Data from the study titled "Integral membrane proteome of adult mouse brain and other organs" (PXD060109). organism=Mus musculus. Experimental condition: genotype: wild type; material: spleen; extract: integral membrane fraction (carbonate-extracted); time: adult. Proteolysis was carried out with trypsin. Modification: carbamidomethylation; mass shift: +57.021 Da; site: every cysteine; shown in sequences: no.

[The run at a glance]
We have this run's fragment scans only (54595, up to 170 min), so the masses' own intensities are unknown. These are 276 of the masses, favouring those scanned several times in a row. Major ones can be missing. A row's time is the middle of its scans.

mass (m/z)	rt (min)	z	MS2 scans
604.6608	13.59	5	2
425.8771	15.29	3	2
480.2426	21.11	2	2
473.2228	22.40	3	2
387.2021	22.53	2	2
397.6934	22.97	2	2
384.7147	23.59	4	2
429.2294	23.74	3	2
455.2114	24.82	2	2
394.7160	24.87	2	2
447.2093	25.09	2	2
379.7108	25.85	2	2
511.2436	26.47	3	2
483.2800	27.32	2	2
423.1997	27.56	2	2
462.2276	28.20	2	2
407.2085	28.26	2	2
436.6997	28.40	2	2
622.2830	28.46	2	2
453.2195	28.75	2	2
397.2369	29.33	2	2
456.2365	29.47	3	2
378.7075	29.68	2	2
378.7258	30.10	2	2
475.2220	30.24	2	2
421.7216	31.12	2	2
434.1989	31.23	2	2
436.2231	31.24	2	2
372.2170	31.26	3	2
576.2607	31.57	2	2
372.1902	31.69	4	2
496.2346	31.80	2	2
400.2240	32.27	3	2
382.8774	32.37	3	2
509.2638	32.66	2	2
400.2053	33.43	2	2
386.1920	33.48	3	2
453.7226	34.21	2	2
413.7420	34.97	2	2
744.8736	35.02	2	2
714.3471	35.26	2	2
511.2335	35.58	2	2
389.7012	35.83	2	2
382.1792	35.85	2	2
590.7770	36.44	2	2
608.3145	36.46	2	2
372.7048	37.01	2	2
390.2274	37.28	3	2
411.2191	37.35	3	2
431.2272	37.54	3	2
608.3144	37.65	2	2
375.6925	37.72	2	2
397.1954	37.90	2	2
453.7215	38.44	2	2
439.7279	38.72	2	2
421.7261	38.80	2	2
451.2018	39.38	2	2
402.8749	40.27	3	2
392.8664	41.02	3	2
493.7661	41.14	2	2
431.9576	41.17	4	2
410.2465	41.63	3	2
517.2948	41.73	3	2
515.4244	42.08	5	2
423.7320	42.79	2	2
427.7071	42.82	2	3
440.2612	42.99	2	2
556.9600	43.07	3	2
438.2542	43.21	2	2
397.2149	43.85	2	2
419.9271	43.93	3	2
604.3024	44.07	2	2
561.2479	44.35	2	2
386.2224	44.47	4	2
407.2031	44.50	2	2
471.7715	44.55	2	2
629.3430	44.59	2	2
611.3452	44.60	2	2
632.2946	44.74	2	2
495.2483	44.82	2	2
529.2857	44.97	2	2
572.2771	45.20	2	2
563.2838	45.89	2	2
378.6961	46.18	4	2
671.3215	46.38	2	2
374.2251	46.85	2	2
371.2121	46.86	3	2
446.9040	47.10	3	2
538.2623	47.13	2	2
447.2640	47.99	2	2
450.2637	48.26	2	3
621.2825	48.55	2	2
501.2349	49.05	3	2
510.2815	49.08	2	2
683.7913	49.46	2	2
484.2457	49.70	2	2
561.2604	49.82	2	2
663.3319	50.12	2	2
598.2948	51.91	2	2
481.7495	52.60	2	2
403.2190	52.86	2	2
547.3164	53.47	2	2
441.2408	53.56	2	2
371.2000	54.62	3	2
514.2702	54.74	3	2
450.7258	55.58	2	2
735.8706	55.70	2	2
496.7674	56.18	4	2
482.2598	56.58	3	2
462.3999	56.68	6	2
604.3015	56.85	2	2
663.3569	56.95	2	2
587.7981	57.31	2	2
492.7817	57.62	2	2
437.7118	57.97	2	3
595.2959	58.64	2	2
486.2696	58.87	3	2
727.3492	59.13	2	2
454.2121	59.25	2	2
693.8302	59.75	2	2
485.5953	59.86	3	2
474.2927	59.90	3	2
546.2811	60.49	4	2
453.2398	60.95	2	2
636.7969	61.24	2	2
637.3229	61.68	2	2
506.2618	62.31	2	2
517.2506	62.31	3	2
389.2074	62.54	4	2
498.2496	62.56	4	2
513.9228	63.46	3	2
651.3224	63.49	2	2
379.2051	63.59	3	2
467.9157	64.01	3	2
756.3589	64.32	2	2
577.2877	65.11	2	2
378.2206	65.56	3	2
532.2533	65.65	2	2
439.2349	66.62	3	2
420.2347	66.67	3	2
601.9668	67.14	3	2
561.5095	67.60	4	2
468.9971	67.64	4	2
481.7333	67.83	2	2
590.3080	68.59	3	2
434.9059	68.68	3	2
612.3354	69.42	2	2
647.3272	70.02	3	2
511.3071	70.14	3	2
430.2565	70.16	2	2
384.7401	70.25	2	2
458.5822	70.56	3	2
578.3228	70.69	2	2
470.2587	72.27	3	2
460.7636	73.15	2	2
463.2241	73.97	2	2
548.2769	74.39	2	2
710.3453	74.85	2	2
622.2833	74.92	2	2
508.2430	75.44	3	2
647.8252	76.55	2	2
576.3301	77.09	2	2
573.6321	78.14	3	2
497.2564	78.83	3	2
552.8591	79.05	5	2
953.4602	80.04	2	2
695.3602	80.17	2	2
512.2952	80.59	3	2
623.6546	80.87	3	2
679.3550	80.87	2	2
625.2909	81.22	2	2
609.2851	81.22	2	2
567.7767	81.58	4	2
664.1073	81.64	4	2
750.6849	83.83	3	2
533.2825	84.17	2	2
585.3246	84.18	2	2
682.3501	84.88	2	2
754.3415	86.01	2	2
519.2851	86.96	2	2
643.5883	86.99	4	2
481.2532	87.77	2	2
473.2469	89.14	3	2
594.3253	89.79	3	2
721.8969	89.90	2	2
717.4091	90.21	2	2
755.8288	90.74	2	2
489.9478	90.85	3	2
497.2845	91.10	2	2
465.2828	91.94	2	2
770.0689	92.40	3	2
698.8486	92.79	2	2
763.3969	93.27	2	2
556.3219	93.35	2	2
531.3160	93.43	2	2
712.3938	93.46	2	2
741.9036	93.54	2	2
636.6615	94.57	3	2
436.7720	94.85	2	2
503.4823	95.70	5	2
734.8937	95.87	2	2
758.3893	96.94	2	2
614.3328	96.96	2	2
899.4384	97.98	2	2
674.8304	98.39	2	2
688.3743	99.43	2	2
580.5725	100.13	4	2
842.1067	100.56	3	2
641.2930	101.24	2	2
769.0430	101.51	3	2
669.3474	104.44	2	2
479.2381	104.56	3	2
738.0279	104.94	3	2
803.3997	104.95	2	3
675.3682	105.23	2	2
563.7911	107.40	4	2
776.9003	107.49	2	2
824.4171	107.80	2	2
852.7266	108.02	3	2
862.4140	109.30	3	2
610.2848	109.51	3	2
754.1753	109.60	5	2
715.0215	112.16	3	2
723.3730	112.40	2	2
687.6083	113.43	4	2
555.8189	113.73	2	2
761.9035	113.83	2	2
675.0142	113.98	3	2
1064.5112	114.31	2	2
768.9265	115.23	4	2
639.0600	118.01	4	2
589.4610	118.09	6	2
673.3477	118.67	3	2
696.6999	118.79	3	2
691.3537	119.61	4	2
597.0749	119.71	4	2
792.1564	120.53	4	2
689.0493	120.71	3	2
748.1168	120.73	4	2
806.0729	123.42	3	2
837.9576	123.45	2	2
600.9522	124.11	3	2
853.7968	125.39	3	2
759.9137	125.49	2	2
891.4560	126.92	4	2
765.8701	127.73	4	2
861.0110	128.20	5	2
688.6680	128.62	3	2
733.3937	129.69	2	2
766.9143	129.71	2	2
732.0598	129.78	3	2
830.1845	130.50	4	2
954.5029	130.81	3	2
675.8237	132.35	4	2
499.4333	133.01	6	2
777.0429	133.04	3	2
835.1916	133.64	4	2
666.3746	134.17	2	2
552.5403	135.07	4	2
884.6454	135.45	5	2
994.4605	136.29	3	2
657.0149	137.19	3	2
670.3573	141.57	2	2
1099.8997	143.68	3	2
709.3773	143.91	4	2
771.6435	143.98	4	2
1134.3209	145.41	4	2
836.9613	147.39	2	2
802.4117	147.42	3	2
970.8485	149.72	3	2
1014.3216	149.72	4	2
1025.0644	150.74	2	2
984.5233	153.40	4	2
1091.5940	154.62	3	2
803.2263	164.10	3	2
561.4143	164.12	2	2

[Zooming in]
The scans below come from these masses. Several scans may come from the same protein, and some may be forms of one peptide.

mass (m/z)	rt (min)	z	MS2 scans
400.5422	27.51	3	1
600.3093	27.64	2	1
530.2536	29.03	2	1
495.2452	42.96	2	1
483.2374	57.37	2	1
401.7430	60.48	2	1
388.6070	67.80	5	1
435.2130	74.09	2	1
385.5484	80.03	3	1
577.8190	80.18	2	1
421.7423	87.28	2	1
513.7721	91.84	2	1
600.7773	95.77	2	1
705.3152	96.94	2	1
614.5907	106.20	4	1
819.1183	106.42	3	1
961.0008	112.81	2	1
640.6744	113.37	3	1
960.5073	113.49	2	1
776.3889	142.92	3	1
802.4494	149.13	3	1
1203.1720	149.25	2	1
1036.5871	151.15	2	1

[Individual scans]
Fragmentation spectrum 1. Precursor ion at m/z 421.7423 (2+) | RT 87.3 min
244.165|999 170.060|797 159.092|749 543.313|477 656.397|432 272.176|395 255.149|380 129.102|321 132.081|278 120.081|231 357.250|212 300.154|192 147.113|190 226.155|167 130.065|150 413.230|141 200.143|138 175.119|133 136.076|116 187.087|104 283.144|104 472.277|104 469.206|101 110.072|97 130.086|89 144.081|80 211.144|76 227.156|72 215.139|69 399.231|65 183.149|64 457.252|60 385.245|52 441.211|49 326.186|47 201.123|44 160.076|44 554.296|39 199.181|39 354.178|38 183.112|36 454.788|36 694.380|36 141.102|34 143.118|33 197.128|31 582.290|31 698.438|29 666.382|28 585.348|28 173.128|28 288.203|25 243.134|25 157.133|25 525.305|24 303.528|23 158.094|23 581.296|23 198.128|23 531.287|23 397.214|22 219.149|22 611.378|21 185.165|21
Plausible peptides: {"WLADLPK": "secure, 99%"}
Identified fragments: 129.102 = y1-18; 130.086 = y1-17; 147.113 = y1; 159.092 = immonium W; 183.149 = LP-28 internal; 211.144 = LP internal; 226.155 = y2-18; 244.165 = y2; 272.176 = a2; 300.154 = LAD internal; 357.250 = y3; 413.230 = precursor-17^2; 472.277 = y4; 525.305 = y5-18; 543.313 = y5; 656.397 = y6

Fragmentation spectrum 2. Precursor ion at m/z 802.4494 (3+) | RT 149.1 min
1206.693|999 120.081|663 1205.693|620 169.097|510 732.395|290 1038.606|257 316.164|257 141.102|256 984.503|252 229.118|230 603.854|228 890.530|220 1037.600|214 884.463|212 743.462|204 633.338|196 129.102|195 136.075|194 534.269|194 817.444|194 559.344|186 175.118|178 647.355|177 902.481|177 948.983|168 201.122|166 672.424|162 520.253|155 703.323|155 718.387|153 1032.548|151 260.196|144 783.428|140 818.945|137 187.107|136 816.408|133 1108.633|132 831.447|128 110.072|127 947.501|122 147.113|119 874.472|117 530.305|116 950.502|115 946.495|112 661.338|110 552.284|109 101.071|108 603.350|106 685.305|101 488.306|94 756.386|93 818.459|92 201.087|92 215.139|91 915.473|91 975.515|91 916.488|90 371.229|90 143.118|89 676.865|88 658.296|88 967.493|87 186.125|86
Plausible peptides: {"LDVSSNSIVSVVPAFFALAVELK": "secure, 99%"}
Identified fragments: 120.081 = immonium F; 129.102 = y1-18; 147.113 = y1; 201.122 = a2; 229.118 = b2; 260.196 = y2; 316.164 = PAF internal; 371.229 = y3-18; 488.306 = y4; 534.269 = PAFFA internal; 559.344 = y5; 603.350 = y11^2; 647.355 = PAFFAL internal; 672.424 = y6; 685.305 = b7-18; 703.323 = b7; 743.462 = y7; 816.408 = b8; 890.530 = y8; 915.473 = b9; 984.503 = b10-18; 1037.600 = y9; 1038.606 = y9 13C; 1108.633 = y10; 1205.693 = y11
Likely interfering peptide: SVCETVLMDFDALVQAQTGLGTAAVIVMDR (4+), giving 175.118 = y1; 187.107 = b2; 520.253 = y4; 633.338 = y5; 874.472 = y8; 1032.548 = y10

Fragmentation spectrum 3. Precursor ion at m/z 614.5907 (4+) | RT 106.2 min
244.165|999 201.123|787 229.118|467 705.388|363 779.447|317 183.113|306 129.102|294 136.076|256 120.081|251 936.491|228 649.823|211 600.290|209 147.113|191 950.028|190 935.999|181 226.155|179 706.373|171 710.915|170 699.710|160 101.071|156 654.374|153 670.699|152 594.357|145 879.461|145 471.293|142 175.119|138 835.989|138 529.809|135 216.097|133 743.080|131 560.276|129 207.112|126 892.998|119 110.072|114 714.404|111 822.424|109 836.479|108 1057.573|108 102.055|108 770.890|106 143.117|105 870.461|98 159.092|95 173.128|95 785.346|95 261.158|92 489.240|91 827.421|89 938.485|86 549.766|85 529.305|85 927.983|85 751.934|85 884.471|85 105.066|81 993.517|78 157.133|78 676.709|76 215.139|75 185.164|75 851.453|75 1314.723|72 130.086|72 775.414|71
Plausible peptides: {"LDLSQNNLHILRPQNLDNLPK": "secure, 99%"}
Identified fragments: 101.071 = immonium Q; 110.072 = immonium H; 129.102 = y1-18; 130.086 = y1-17; 147.113 = y1; 201.123 = a2; 216.097 = SQ internal; 226.155 = y2-18; 229.118 = b2; 244.165 = y2; 471.293 = y4; 654.374 = y11^2; 705.388 = y18^3; 710.915 = y12^2; 743.080 = y19^3; 779.447 = y13^2; 835.989 = y14^2; 870.461 = b15-17^2; 950.028 = y16^2; 1057.573 = y18^2

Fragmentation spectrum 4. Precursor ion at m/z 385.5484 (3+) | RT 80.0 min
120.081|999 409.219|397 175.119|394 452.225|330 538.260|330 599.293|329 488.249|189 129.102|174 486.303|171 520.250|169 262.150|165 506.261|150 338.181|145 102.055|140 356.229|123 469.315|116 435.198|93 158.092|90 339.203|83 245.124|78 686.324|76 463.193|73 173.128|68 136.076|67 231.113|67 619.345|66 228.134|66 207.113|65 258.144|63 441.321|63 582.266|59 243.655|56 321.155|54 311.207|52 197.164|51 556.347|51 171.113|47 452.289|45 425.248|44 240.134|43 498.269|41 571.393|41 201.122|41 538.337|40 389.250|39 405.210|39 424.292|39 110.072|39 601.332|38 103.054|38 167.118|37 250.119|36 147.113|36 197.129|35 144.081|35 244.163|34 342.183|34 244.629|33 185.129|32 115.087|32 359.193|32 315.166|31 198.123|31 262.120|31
Plausible peptides: {"KLNLSFNYR": "secure, 99%"}
Identified fragments: 120.081 = immonium F; 136.076 = immonium Y; 158.092 = y1-17; 173.128 = LS-28 internal; 175.119 = y1; 201.122 = LS internal; 228.134 = LN internal; 262.120 = FN internal; 315.166 = NLS internal; 321.155 = y2-17; 338.181 = y2; 339.203 = b3-17; 356.229 = b3; 435.198 = y3-17; 441.321 = a4; 452.225 = y3; 452.289 = b4-17; 469.315 = b4; 538.337 = b5-18; 556.347 = b5; 582.266 = y4-17; 599.293 = y4; 686.324 = y5
Likely interfering peptide: KEFTLEFSR (3+), giving 258.144 = b2; 262.150 = y2; 405.210 = b3; 409.219 = y3; 506.261 = b4; 538.260 = y4; 619.345 = b5

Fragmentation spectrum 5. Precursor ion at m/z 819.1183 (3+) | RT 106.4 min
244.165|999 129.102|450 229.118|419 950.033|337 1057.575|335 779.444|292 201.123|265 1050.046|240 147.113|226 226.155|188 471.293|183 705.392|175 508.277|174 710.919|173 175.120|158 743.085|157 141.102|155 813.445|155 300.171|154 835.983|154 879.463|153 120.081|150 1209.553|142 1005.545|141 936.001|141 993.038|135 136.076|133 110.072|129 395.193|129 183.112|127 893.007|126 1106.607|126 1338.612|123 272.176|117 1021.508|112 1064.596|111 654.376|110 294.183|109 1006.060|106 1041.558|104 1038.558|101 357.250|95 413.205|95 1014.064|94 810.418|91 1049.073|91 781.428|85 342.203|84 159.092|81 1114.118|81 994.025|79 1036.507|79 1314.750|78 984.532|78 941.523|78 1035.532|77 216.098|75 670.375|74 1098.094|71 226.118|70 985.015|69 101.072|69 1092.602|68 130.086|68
The same neutral mass as scan 3, at another charge and at about the same time. The peaks in common include scan 3's y11^2, y12^2, y13^2, y14^2, y16^2, y18^2, y18^3 and y19^3.
Plausible peptides: {"LDLSQNNLHILRPQNLDNLPK": "secure, 99%"}
Identified fragments: 101.072 = immonium Q; 110.072 = immonium H; 129.102 = y1-18; 130.086 = y1-17; 147.113 = y1; 201.123 = a2; 216.098 = SQ internal; 226.118 = PQ internal; 226.155 = y2-18; 229.118 = b2; 244.165 = y2; 342.203 = b3; 357.250 = y3; 471.293 = y4; 654.376 = y11^2; 705.392 = y18^3; 710.919 = y12^2; 743.085 = y19^3; 779.444 = y13^2; 781.428 = y20^3; 813.445 = y7; 835.983 = y14^2; 893.007 = y15^2; 950.033 = y16^2; 984.532 = b17-17^2; 993.038 = b17^2; 1005.545 = y17-17^2; 1014.064 = y17^2; 1035.532 = b9; 1038.558 = y9; 1049.073 = y18-17^2; 1050.046 = b18^2; 1057.575 = y18^2; 1098.094 = b19-17^2; 1106.607 = b19^2; 1114.118 = y19^2

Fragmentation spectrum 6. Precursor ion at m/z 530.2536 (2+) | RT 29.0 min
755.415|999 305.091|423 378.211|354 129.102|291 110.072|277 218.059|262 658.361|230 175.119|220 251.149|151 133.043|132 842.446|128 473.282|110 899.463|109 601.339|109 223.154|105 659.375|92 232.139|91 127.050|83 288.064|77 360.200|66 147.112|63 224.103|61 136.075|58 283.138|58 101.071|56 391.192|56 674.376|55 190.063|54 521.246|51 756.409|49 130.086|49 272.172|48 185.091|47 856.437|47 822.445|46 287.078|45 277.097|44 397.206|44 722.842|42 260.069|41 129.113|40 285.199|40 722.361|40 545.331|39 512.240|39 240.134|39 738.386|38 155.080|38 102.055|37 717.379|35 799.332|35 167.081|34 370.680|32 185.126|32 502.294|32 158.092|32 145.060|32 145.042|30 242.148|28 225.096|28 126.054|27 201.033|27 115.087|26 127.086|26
Plausible peptides: {"CGSPGQLQGR": "secure, 99%"}
Identified fragments: 101.071 = immonium Q; 127.050 = GS-18 internal; 127.086 = PG-28 internal; 129.113 = immonium R; 133.043 = a1; 145.060 = GS internal; 155.080 = PG internal; 158.092 = y1-17; 167.081 = SP-18 internal; 175.119 = y1; 185.091 = SP internal; 190.063 = a2; 218.059 = b2; 232.139 = y2; 242.148 = QL internal; 277.097 = a3; 283.138 = PGQ internal; 287.078 = b3-18; 305.091 = b3; 360.200 = y3; 378.211 = y7^2; 473.282 = y4; 521.246 = precursor-18^2; 601.339 = y5; 658.361 = y6; 738.386 = y7-17; 755.415 = y7; 842.446 = y8; 899.463 = y9

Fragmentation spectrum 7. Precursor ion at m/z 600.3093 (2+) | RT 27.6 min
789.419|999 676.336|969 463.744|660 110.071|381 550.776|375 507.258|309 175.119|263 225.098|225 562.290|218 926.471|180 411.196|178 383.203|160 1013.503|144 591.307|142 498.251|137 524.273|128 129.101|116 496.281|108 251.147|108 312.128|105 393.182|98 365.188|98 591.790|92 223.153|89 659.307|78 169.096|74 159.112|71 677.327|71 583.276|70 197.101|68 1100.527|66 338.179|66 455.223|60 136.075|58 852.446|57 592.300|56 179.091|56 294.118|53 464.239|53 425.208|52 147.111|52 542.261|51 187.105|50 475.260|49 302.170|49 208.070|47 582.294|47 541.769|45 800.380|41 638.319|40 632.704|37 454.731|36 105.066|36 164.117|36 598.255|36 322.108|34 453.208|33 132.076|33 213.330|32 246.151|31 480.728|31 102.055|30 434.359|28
Plausible peptides: {"VSSHLNSNSVR": "secure, 99%"}
Identified fragments: 110.071 = immonium H; 159.112 = a2; 169.096 = b2-18; 175.119 = y1; 187.105 = b2; 197.101 = SH-28 internal; 223.153 = HL-28 internal; 225.098 = SH internal; 251.147 = HL internal; 294.118 = SSH-18 internal; 312.128 = SSH internal; 338.179 = SHL internal; 365.188 = HLN internal; 383.203 = a4; 393.182 = b4-18; 411.196 = b4; 425.208 = SSHL internal; 454.731 = y8-18^2; 455.223 = y8-17^2; 463.744 = y8^2; 475.260 = y4; 498.251 = y9-18^2; 507.258 = y9^2; 524.273 = b5; 541.769 = y10-18^2; 542.261 = y10-17^2; 550.776 = y10^2; 562.290 = y5; 591.307 = precursor-18^2; 591.790 = precursor-17^2; 638.319 = b6; 659.307 = y6-17; 676.336 = y6; 789.419 = y7; 926.471 = y8; 1013.503 = y9; 1100.527 = y10

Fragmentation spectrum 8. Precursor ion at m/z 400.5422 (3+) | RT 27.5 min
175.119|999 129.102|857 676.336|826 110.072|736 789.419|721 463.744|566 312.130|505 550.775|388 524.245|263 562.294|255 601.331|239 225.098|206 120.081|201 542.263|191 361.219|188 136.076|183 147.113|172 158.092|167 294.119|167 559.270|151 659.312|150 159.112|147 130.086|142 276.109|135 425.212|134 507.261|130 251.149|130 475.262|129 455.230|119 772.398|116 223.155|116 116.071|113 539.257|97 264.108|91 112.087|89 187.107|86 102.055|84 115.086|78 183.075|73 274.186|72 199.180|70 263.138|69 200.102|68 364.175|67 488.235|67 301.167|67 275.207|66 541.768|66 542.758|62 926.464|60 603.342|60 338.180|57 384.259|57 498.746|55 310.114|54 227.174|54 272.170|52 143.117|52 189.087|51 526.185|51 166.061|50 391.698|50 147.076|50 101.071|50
The same neutral mass as scan 7, at another charge and at about the same time. The peaks in common include that scan's y1, y4, y5, y6, y7, y8^2, y9^2 and y10^2.
Plausible peptides: {"VSSHLNSNSVR": "secure, 99%"}
Identified fragments: 110.072 = immonium H; 112.087 = immonium R-17; 158.092 = y1-17; 159.112 = a2; 175.119 = y1; 187.107 = b2; 223.155 = HL-28 internal; 225.098 = SH internal; 251.149 = HL internal; 274.186 = y2; 294.119 = SSH-18 internal; 312.130 = SSH internal; 338.180 = SHL internal; 361.219 = y3; 425.212 = SSHL internal; 455.230 = y8-17^2; 463.744 = y8^2; 475.262 = y4; 498.746 = y9-17^2; 507.261 = y9^2; 541.768 = y10-18^2; 542.263 = y10-17^2; 550.775 = y10^2; 562.294 = y5; 659.312 = y6-17; 676.336 = y6; 772.398 = y7-17; 789.419 = y7

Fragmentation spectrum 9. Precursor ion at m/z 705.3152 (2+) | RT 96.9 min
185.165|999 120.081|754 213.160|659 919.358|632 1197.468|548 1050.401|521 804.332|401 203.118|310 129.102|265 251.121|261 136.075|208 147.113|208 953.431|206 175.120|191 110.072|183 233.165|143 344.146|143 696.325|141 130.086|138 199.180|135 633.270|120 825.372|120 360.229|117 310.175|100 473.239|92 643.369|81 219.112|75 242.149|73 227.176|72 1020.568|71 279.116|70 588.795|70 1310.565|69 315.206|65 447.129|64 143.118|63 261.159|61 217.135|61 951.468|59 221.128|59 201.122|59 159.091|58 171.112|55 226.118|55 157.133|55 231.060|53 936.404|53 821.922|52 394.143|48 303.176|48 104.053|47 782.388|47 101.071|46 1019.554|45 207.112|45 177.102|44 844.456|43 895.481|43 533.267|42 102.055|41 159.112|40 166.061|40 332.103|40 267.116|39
Plausible peptides: {"VLFMDGNCYYK": "secure, 99%"}
Identified fragments: 104.053 = immonium M; 120.081 = immonium F; 129.102 = y1-18; 130.086 = y1-17; 136.075 = immonium Y; 147.113 = y1; 185.165 = a2; 213.160 = b2; 233.165 = LF-28 internal; 251.121 = FM-28 internal; 261.159 = LF internal; 279.116 = FM internal; 310.175 = y2; 332.103 = GNC internal; 360.229 = b3; 394.143 = FMD internal; 447.129 = DGNC internal; 473.239 = y3; 633.270 = y4; 804.332 = y6; 919.358 = y7; 1050.401 = y8; 1197.468 = y9

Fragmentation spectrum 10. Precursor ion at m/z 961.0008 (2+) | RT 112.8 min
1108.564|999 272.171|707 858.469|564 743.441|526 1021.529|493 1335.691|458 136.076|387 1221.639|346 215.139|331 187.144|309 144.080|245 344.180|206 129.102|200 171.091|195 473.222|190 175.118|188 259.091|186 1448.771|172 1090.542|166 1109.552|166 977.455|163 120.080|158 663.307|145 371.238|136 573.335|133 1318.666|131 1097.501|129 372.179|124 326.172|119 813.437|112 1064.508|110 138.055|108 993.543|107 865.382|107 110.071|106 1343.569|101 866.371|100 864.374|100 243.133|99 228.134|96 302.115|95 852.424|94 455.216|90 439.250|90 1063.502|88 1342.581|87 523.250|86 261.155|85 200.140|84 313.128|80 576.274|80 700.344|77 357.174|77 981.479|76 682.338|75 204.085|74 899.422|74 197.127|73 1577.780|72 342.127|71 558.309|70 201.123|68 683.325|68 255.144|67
Plausible peptides: {"TLEELNLSYN(+0.98)GITTVPR": "secure, 99%"}
Identified fragments: 136.076 = immonium Y; 175.118 = y1; 187.144 = a2; 197.127 = b2-18; 200.140 = LN-28 internal; 201.123 = LS internal; 215.139 = b2; 228.134 = LN internal; 243.133 = LE internal; 255.144 = y2-17; 259.091 = EE internal; 272.171 = y2; 326.172 = b3-18; 344.180 = b3; 357.174 = ELN internal; 371.238 = y3; 455.216 = b4-18; 473.222 = b4; 573.335 = y5; 682.338 = b6-18; 683.325 = b6-17; 700.344 = b6; 743.441 = y7; 813.437 = b7; 858.469 = y8; 1021.529 = y9; 1090.542 = y10-18; 1108.564 = y10; 1221.639 = y11; 1318.666 = y12-17; 1335.691 = y12; 1448.771 = y13

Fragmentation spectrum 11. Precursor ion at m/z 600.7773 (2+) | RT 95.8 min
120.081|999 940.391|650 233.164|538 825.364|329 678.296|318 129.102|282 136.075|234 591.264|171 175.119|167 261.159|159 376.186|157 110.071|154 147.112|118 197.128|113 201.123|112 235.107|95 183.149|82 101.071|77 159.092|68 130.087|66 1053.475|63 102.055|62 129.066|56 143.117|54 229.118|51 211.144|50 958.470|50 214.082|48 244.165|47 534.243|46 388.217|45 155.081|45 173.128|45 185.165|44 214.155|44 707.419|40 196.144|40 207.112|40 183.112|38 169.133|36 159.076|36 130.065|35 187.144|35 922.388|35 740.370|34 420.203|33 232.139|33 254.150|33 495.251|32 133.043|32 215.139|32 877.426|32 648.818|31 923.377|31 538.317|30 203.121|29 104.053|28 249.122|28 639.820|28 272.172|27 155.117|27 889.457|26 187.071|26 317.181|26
Plausible peptides: {"FLDFSGNGMGR": "secure, 99%"}
Identified fragments: 104.053 = immonium M; 120.081 = immonium F; 175.119 = y1; 201.123 = LD-28 internal; 207.112 = FS-28 internal; 229.118 = LD internal; 232.139 = y2; 233.164 = a2; 235.107 = FS internal; 261.159 = b2; 376.186 = b3; 420.203 = y4; 534.243 = y5; 591.264 = y6; 678.296 = y7; 825.364 = y8; 922.388 = y9-18; 940.391 = y9; 1053.475 = y10

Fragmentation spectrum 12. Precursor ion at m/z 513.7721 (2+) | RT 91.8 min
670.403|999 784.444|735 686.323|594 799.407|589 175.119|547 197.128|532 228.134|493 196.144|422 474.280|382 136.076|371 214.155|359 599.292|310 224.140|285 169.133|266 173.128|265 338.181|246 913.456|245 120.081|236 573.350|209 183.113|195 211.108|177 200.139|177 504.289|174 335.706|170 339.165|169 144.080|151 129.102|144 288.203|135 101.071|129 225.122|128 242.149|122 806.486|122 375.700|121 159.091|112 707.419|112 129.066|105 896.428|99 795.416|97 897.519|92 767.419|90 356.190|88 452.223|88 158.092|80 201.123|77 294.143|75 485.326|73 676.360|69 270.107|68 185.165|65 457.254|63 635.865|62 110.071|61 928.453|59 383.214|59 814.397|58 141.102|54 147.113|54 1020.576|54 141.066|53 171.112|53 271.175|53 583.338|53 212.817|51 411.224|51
Compared with scan 4, this peptide measures about 128.09 Da lighter. Recurring here: that scan's y1, y2, y3, y4 and y5. Moved by the same mass: scan 4's b3 to 228.134 (b2 here).
Plausible peptides: {"LNLSFNYR": "secure, 99%"}
Identified fragments: 120.081 = immonium F; 136.076 = immonium Y; 158.092 = y1-17; 175.119 = y1; 200.139 = a2; 211.108 = b2-17; 228.134 = b2; 338.181 = y2; 411.224 = b4-17; 452.223 = y3; 599.292 = y4; 686.323 = y5; 799.407 = y6; 896.428 = y7-17; 913.456 = y7

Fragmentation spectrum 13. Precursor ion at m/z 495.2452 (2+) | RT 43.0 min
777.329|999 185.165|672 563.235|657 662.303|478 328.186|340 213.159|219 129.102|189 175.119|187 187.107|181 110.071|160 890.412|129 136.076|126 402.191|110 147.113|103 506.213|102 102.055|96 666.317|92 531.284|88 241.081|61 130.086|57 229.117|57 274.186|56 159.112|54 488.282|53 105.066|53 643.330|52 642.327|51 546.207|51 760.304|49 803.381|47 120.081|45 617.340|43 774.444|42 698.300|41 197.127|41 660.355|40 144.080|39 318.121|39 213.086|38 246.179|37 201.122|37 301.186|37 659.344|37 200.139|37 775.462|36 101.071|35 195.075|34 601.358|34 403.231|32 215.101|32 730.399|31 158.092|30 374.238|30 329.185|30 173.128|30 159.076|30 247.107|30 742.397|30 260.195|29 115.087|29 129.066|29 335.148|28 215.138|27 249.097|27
Plausible peptides: {"VLDVGGNCR": "secure, 99%"}
Identified fragments: 158.092 = y1-17; 175.119 = y1; 185.165 = a2; 187.107 = DV-28 internal; 201.122 = LD-28 internal; 213.159 = b2; 215.101 = DV internal; 229.117 = LD internal; 318.121 = y2-17; 328.186 = b3; 335.148 = y2; 506.213 = y4; 546.207 = y5-17; 563.235 = y5; 662.303 = y6; 760.304 = y7-17; 777.329 = y7; 890.412 = y8

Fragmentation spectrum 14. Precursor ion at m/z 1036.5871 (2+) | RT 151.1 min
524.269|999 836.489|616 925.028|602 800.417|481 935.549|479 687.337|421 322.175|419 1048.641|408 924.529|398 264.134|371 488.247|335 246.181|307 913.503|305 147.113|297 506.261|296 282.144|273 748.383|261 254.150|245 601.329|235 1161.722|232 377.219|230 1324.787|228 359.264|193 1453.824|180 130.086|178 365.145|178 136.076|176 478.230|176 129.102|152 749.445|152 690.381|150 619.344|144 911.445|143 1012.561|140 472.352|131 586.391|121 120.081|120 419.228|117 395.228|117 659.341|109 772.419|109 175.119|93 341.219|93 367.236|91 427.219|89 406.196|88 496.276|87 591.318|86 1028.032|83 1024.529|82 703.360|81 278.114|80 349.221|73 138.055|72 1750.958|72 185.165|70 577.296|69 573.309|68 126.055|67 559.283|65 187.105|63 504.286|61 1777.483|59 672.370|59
Plausible peptides: {"(-17.03)-QLPPSLEYLLVSYNLIVK": "secure, 99%"}
Identified fragments: 129.102 = y1-18; 130.086 = y1-17; 136.076 = immonium Y; 147.113 = y1; 187.105 = VS internal; 246.181 = y2; 264.134 = PPS-18 internal; 278.114 = YN internal; 282.144 = PPS internal; 322.175 = b3; 341.219 = NLI internal; 359.264 = y3; 365.145 = SYN internal; 395.228 = LPPS internal; 406.196 = LEY internal; 419.228 = b4; 427.219 = PSLE internal; 472.352 = y4; 478.230 = SYNL internal; 488.247 = b5-18; 506.261 = b5; 524.269 = PPSLE internal; 586.391 = y5; 601.329 = b6-18; 619.344 = b6; 687.337 = PPSLEY internal; 703.360 = PSLEYL internal; 748.383 = b7; 749.445 = y6; 836.489 = y7; 911.445 = b8; 924.529 = y16^2; 925.028 = y16^2 13C; 935.549 = y8; 1024.529 = b9; 1048.641 = y9; 1161.722 = y10; 1324.787 = y11; 1453.824 = y12

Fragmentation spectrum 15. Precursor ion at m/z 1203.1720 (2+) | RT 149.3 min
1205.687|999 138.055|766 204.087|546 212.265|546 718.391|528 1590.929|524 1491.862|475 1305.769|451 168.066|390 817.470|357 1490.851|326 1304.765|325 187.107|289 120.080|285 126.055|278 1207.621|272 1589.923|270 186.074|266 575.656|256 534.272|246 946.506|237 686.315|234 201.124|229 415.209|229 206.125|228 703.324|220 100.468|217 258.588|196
Plausible peptides: {"LDVSSNSIVSVVPAFFALAVELK": "uncertain, 60%"}
Identified fragments: 120.080 = immonium F; 201.124 = a2; 534.272 = PAFFA internal; 703.324 = b7; 1205.687 = y11; 1304.765 = y12; 1305.769 = y12 13C; 1490.851 = y14; 1491.862 = y14 13C; 1589.923 = y15

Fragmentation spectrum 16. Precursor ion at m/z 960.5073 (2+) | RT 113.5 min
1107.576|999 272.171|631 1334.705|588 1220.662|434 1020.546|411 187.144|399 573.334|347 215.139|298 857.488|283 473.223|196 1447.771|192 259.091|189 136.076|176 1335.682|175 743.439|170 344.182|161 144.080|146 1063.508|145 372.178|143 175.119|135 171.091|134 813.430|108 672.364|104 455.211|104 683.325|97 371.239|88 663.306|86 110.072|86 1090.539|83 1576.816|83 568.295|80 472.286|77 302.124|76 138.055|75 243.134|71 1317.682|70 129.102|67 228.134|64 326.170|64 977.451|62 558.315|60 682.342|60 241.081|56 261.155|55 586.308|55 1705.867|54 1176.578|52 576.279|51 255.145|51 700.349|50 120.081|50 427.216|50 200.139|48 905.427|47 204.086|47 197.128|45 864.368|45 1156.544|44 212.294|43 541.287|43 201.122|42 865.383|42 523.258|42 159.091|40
Against scan 10, the neutral mass is about 0.99 Da lighter. Recurring here: scan 10's b4, b6, b7, y1, y2, y3, y5 and y7. Moved by the same mass: that scan's y8 to 857.488, y9 to 1020.546, y10 to 1107.576, y11 to 1220.662, y12 to 1334.705.
Plausible peptides: {"TLEELNLSYNGITTVPR": "secure, 99%"}
Identified fragments: 136.076 = immonium Y; 175.119 = y1; 187.144 = a2; 197.128 = b2-18; 200.139 = LN-28 internal; 201.122 = LS internal; 215.139 = b2; 228.134 = LN internal; 241.081 = EE-18 internal; 243.134 = LE internal; 255.145 = y2-17; 259.091 = EE internal; 272.171 = y2; 326.170 = b3-18; 344.182 = b3; 371.239 = y3; 372.178 = LEE internal; 455.211 = b4-18; 472.286 = y4; 473.223 = b4; 558.315 = a5; 568.295 = b5-18; 573.334 = y5; 586.308 = b5; 682.342 = b6-18; 683.325 = b6-17; 700.349 = b6; 743.439 = y7; 813.430 = b7; 857.488 = y8; 1020.546 = y9; 1107.576 = y10; 1220.662 = y11; 1317.682 = y12-17; 1334.705 = y12; 1576.816 = y14; 1705.867 = y15

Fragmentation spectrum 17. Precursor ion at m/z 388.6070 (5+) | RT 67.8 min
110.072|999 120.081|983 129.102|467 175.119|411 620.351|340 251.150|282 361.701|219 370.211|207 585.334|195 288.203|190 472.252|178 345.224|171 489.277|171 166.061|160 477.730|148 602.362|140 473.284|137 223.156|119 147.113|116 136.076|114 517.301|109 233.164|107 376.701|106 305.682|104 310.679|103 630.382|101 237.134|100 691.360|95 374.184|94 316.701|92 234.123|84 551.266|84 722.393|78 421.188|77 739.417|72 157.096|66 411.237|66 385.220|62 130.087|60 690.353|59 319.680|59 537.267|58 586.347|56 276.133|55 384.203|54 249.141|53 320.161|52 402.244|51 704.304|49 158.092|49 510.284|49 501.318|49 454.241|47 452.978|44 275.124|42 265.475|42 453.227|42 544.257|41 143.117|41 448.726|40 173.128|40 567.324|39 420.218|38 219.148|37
Plausible peptides: {"IHHLHNSDFVHLSNLR": "secure, 99%"}
Identified fragments: 110.072 = immonium H; 120.081 = immonium F; 158.092 = y1-17; 175.119 = y1; 223.156 = a2; 237.134 = VH internal; 251.150 = b2; 275.124 = HH internal; 288.203 = y2; 319.680 = b5^2; 361.701 = y6-17^2; 370.211 = y6^2; 376.701 = b6^2; 384.203 = FVH internal; 385.220 = y3-17; 402.244 = y3; 411.237 = y7-17^2; 420.218 = b7^2; 472.252 = y4-17; 477.730 = b8^2; 489.277 = y4; 551.266 = b9^2; 585.334 = y5-17; 602.362 = y5; 722.393 = y6-17; 739.417 = y6

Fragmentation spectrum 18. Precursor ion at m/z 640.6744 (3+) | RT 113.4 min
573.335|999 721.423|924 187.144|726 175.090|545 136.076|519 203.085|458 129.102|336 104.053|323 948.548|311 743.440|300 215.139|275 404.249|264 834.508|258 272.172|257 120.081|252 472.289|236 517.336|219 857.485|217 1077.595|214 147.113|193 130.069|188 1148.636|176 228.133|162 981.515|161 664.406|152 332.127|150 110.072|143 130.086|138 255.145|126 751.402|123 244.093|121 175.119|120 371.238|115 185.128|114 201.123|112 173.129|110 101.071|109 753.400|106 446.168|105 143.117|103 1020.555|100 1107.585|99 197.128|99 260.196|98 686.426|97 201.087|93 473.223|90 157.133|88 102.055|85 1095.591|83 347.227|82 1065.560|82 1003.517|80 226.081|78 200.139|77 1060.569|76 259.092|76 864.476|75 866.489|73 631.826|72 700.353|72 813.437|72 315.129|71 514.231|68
The same neutral mass as scan 16, at another charge and at about the same time. Recurring here: that scan's y2, y3, y4, y5, y7, y8, y9 and y10.
Plausible peptides: {"TLEELNLSYNGITTVPR": "secure, 99%"}
Identified fragments: 102.055 = immonium E; 136.076 = immonium Y; 175.119 = y1; 187.144 = a2; 197.128 = b2-18; 215.139 = b2; 228.133 = y4-17^2; 255.145 = y2-17; 272.172 = y2; 371.238 = y3; 472.289 = y4; 473.223 = b4; 573.335 = y5; 686.426 = y6; 700.353 = b6; 743.440 = y7; 813.437 = b7; 857.485 = y8; 1003.517 = y9-17; 1020.555 = y9; 1107.585 = y10

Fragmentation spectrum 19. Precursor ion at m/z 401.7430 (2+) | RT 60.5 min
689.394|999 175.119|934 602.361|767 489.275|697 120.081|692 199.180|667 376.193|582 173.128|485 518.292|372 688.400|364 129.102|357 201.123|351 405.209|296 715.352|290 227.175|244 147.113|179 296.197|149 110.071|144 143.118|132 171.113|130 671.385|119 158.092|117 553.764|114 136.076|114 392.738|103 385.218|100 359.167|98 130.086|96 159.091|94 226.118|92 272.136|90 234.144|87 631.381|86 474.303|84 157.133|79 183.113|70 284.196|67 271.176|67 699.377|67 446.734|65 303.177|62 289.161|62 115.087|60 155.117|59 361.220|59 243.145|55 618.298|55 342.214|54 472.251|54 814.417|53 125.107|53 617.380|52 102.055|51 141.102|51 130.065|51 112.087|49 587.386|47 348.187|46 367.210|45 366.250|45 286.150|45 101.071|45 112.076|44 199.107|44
Plausible peptides: {"LSLISNR": "secure, 98%"}
Identified fragments: 112.087 = immonium R-17; 158.092 = y1-17; 173.128 = a2; 175.119 = y1; 183.113 = b2-18; 199.180 = LI-28 internal; 201.123 = b2; 227.175 = LI internal; 272.136 = y2-17; 289.161 = y2; 296.197 = b3-18; 359.167 = y3-17; 376.193 = y3; 392.738 = precursor-18^2; 472.251 = y4-17; 489.275 = y4; 602.361 = y5; 671.385 = y6-18; 689.394 = y6

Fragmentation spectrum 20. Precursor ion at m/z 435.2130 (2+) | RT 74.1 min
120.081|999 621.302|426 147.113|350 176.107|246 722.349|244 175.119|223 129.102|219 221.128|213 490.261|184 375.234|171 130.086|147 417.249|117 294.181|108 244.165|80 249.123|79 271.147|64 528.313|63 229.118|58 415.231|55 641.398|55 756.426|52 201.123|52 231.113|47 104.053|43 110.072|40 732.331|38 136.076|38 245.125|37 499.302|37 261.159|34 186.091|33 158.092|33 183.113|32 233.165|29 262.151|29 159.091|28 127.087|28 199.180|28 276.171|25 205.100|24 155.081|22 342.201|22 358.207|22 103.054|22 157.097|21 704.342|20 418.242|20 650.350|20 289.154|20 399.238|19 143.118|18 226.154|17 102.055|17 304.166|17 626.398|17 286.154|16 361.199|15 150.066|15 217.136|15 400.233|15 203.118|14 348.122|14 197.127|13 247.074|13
Plausible peptides: {"FTMDLSR": "secure, 99%"}
Identified fragments: 104.053 = immonium M; 120.081 = immonium F; 158.092 = y1-17; 175.119 = y1; 183.113 = LS-18 internal; 201.123 = LS internal; 221.128 = a2; 229.118 = DL internal; 231.113 = b2-18; 245.125 = y2-17; 247.074 = MD internal; 249.123 = b2; 262.151 = y2; 348.122 = TMD internal; 358.207 = y3-17; 375.234 = y3; 490.261 = y4; 621.302 = y5; 704.342 = y6-18; 722.349 = y6

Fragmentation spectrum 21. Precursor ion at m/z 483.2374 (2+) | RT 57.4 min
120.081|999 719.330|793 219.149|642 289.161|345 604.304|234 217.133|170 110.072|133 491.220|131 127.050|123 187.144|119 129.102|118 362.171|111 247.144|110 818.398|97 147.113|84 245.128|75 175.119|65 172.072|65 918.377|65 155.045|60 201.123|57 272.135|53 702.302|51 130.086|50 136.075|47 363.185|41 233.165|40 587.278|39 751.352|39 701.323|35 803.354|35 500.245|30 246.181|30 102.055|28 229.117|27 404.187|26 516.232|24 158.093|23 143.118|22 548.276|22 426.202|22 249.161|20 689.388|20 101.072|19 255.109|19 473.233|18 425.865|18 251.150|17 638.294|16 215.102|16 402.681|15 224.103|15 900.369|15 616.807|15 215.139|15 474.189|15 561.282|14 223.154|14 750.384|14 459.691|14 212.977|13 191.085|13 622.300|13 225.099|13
Plausible peptides: {"FVDLSDNR": "secure, 99%"}
Identified fragments: 120.081 = immonium F; 158.093 = y1-17; 175.119 = y1; 201.123 = LS internal; 215.102 = VD internal; 219.149 = a2; 229.117 = DL internal; 247.144 = b2; 272.135 = y2-17; 289.161 = y2; 362.171 = b3; 404.187 = y3; 474.189 = y4-17; 491.220 = y4; 587.278 = y5-17; 604.304 = y5; 701.323 = y6-18; 702.302 = y6-17; 719.330 = y6; 818.398 = y7
Likely interfering peptide: GNPFLDSESHSEK (3+), giving 147.113 = y1; 172.072 = b2; 363.185 = y3; 500.245 = y4; 803.354 = y7; 918.377 = y8

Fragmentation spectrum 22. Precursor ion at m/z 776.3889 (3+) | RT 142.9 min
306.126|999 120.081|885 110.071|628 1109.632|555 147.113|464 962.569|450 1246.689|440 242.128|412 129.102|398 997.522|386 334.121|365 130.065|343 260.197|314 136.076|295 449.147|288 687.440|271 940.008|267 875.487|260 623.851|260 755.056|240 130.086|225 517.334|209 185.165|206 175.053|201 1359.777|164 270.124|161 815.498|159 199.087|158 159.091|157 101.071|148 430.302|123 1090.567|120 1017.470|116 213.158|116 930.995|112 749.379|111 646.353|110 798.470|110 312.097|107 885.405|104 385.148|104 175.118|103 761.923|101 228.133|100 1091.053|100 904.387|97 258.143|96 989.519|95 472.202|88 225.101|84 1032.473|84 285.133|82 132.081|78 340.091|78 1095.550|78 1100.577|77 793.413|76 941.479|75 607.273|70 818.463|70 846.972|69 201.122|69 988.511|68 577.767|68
Plausible peptides: {"M(+15.99)WDEGGLYLHFFQGLSGLLK": "secure, 99%"}
Identified fragments: 101.071 = immonium Q; 110.071 = immonium H; 120.081 = immonium F; 129.102 = y1-18; 130.086 = y1-17; 136.076 = immonium Y; 147.113 = y1; 159.091 = immonium W; 201.122 = LS internal; 228.133 = GGL internal; 258.143 = GLS internal; 260.197 = y2; 270.124 = b2-64; 285.133 = HF internal; 306.126 = a2; 334.121 = b2; 385.148 = b3-64; 430.302 = y4; 449.147 = b3; 517.334 = y5; 623.851 = y11^2; 687.440 = y7; 755.056 = precursor-64^3; 761.923 = y13^2; 798.470 = y8-17; 815.498 = y8; 818.463 = y14^2; 846.972 = y15^2; 875.487 = y16^2; 904.387 = b8-64; 930.995 = y17-18^2; 940.008 = y17^2; 962.569 = y9; 988.511 = y18-18^2; 997.522 = y18^2; 1017.470 = b9-64; 1090.567 = y19^2; 1109.632 = y10; 1246.689 = y11; 1359.777 = y12

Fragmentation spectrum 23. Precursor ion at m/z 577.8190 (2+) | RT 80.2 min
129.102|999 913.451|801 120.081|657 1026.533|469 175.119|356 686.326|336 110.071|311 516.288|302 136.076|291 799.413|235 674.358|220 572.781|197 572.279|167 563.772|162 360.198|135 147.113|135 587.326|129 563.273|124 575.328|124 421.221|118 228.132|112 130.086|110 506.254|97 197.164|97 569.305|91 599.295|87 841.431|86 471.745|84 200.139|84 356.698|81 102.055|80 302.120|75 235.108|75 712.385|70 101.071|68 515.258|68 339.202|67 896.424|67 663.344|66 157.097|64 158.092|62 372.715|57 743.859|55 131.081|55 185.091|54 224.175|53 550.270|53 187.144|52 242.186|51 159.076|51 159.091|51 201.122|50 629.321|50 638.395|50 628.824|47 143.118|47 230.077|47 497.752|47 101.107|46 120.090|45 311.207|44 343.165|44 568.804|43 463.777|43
Same neutral mass as scan 4, at another charge and at about the same time. The peaks in common include that scan's y1, y4 and y5.
Plausible peptides: {"KLNLSFNYR": "secure, 99%"}
Identified fragments: 101.107 = a1; 120.081 = immonium F; 136.076 = immonium Y; 158.092 = y1-17; 175.119 = y1; 200.139 = LN-28 internal; 201.122 = LS internal; 224.175 = b2-18; 228.132 = LN internal; 235.108 = SF internal; 242.186 = b2; 339.202 = b3-17; 569.305 = precursor-17^2; 599.295 = y4; 686.326 = y5; 799.413 = y6; 896.424 = y7-17; 913.451 = y7; 1026.533 = y8

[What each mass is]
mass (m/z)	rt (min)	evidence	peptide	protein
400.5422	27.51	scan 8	VSSHLNSNSVR	Tlr9
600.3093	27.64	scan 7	VSSHLNSNSVR	Tlr9
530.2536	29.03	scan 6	CGSPGQLQGR	Tlr9
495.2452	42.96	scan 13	VLDVGGNCR	Tlr9
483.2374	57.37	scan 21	FVDLSDNR	Tlr9
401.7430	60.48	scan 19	LSLISNR	Tlr9
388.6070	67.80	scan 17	IHHLHNSDFVHLSNLR	Tlr9
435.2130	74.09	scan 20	FTMDLSR	Tlr9
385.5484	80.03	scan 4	KLNLSFNYR	Tlr9
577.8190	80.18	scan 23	KLNLSFNYR	Tlr9
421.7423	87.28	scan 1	WLADLPK	Tlr9
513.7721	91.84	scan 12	LNLSFNYR	Tlr9
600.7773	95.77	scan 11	FLDFSGNGMGR	Tlr9
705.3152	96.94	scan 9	VLFMDGNCYYK	Tlr9
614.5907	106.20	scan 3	LDLSQNNLHILRPQNLDNLPK	Tlr9
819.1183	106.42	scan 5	LDLSQNNLHILRPQNLDNLPK	Tlr9
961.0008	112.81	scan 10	TLEELNLSYN(+0.98)GITTVPR	Tlr9
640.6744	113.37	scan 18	TLEELNLSYNGITTVPR	Tlr9
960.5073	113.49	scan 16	TLEELNLSYNGITTVPR	Tlr9
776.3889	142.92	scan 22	M(+15.99)WDEGGLYLHFFQGLSGLLK	Tlr9
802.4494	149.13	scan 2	LDVSSNSIVSVVPAFFALAVELK	Tlr9
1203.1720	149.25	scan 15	LDVSSNSIVSVVPAFFALAVELK (uncertain)	Tlr9, if the peptide is right
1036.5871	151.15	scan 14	(-17.03)-QLPPSLEYLLVSYNLIVK	Tlr9

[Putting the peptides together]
- Scans 1, 2, 3, 4, 5, 6, 7, 8, 9, 10, 11, 12, 13, 14, 16, 17, 18, 19, 20, 21, 22 and 23: 17 peptides of Toll-like receptor 9 (Tlr9, Q9EQU3). These scans cover residues 68-90, 124-140, 171-181, 217-234, 248-256, 338-346, 386-392, 419-426, 476-482, 592-654, 707-729 and 791-800 of its 1032 residues. Scan 15 may belong here too.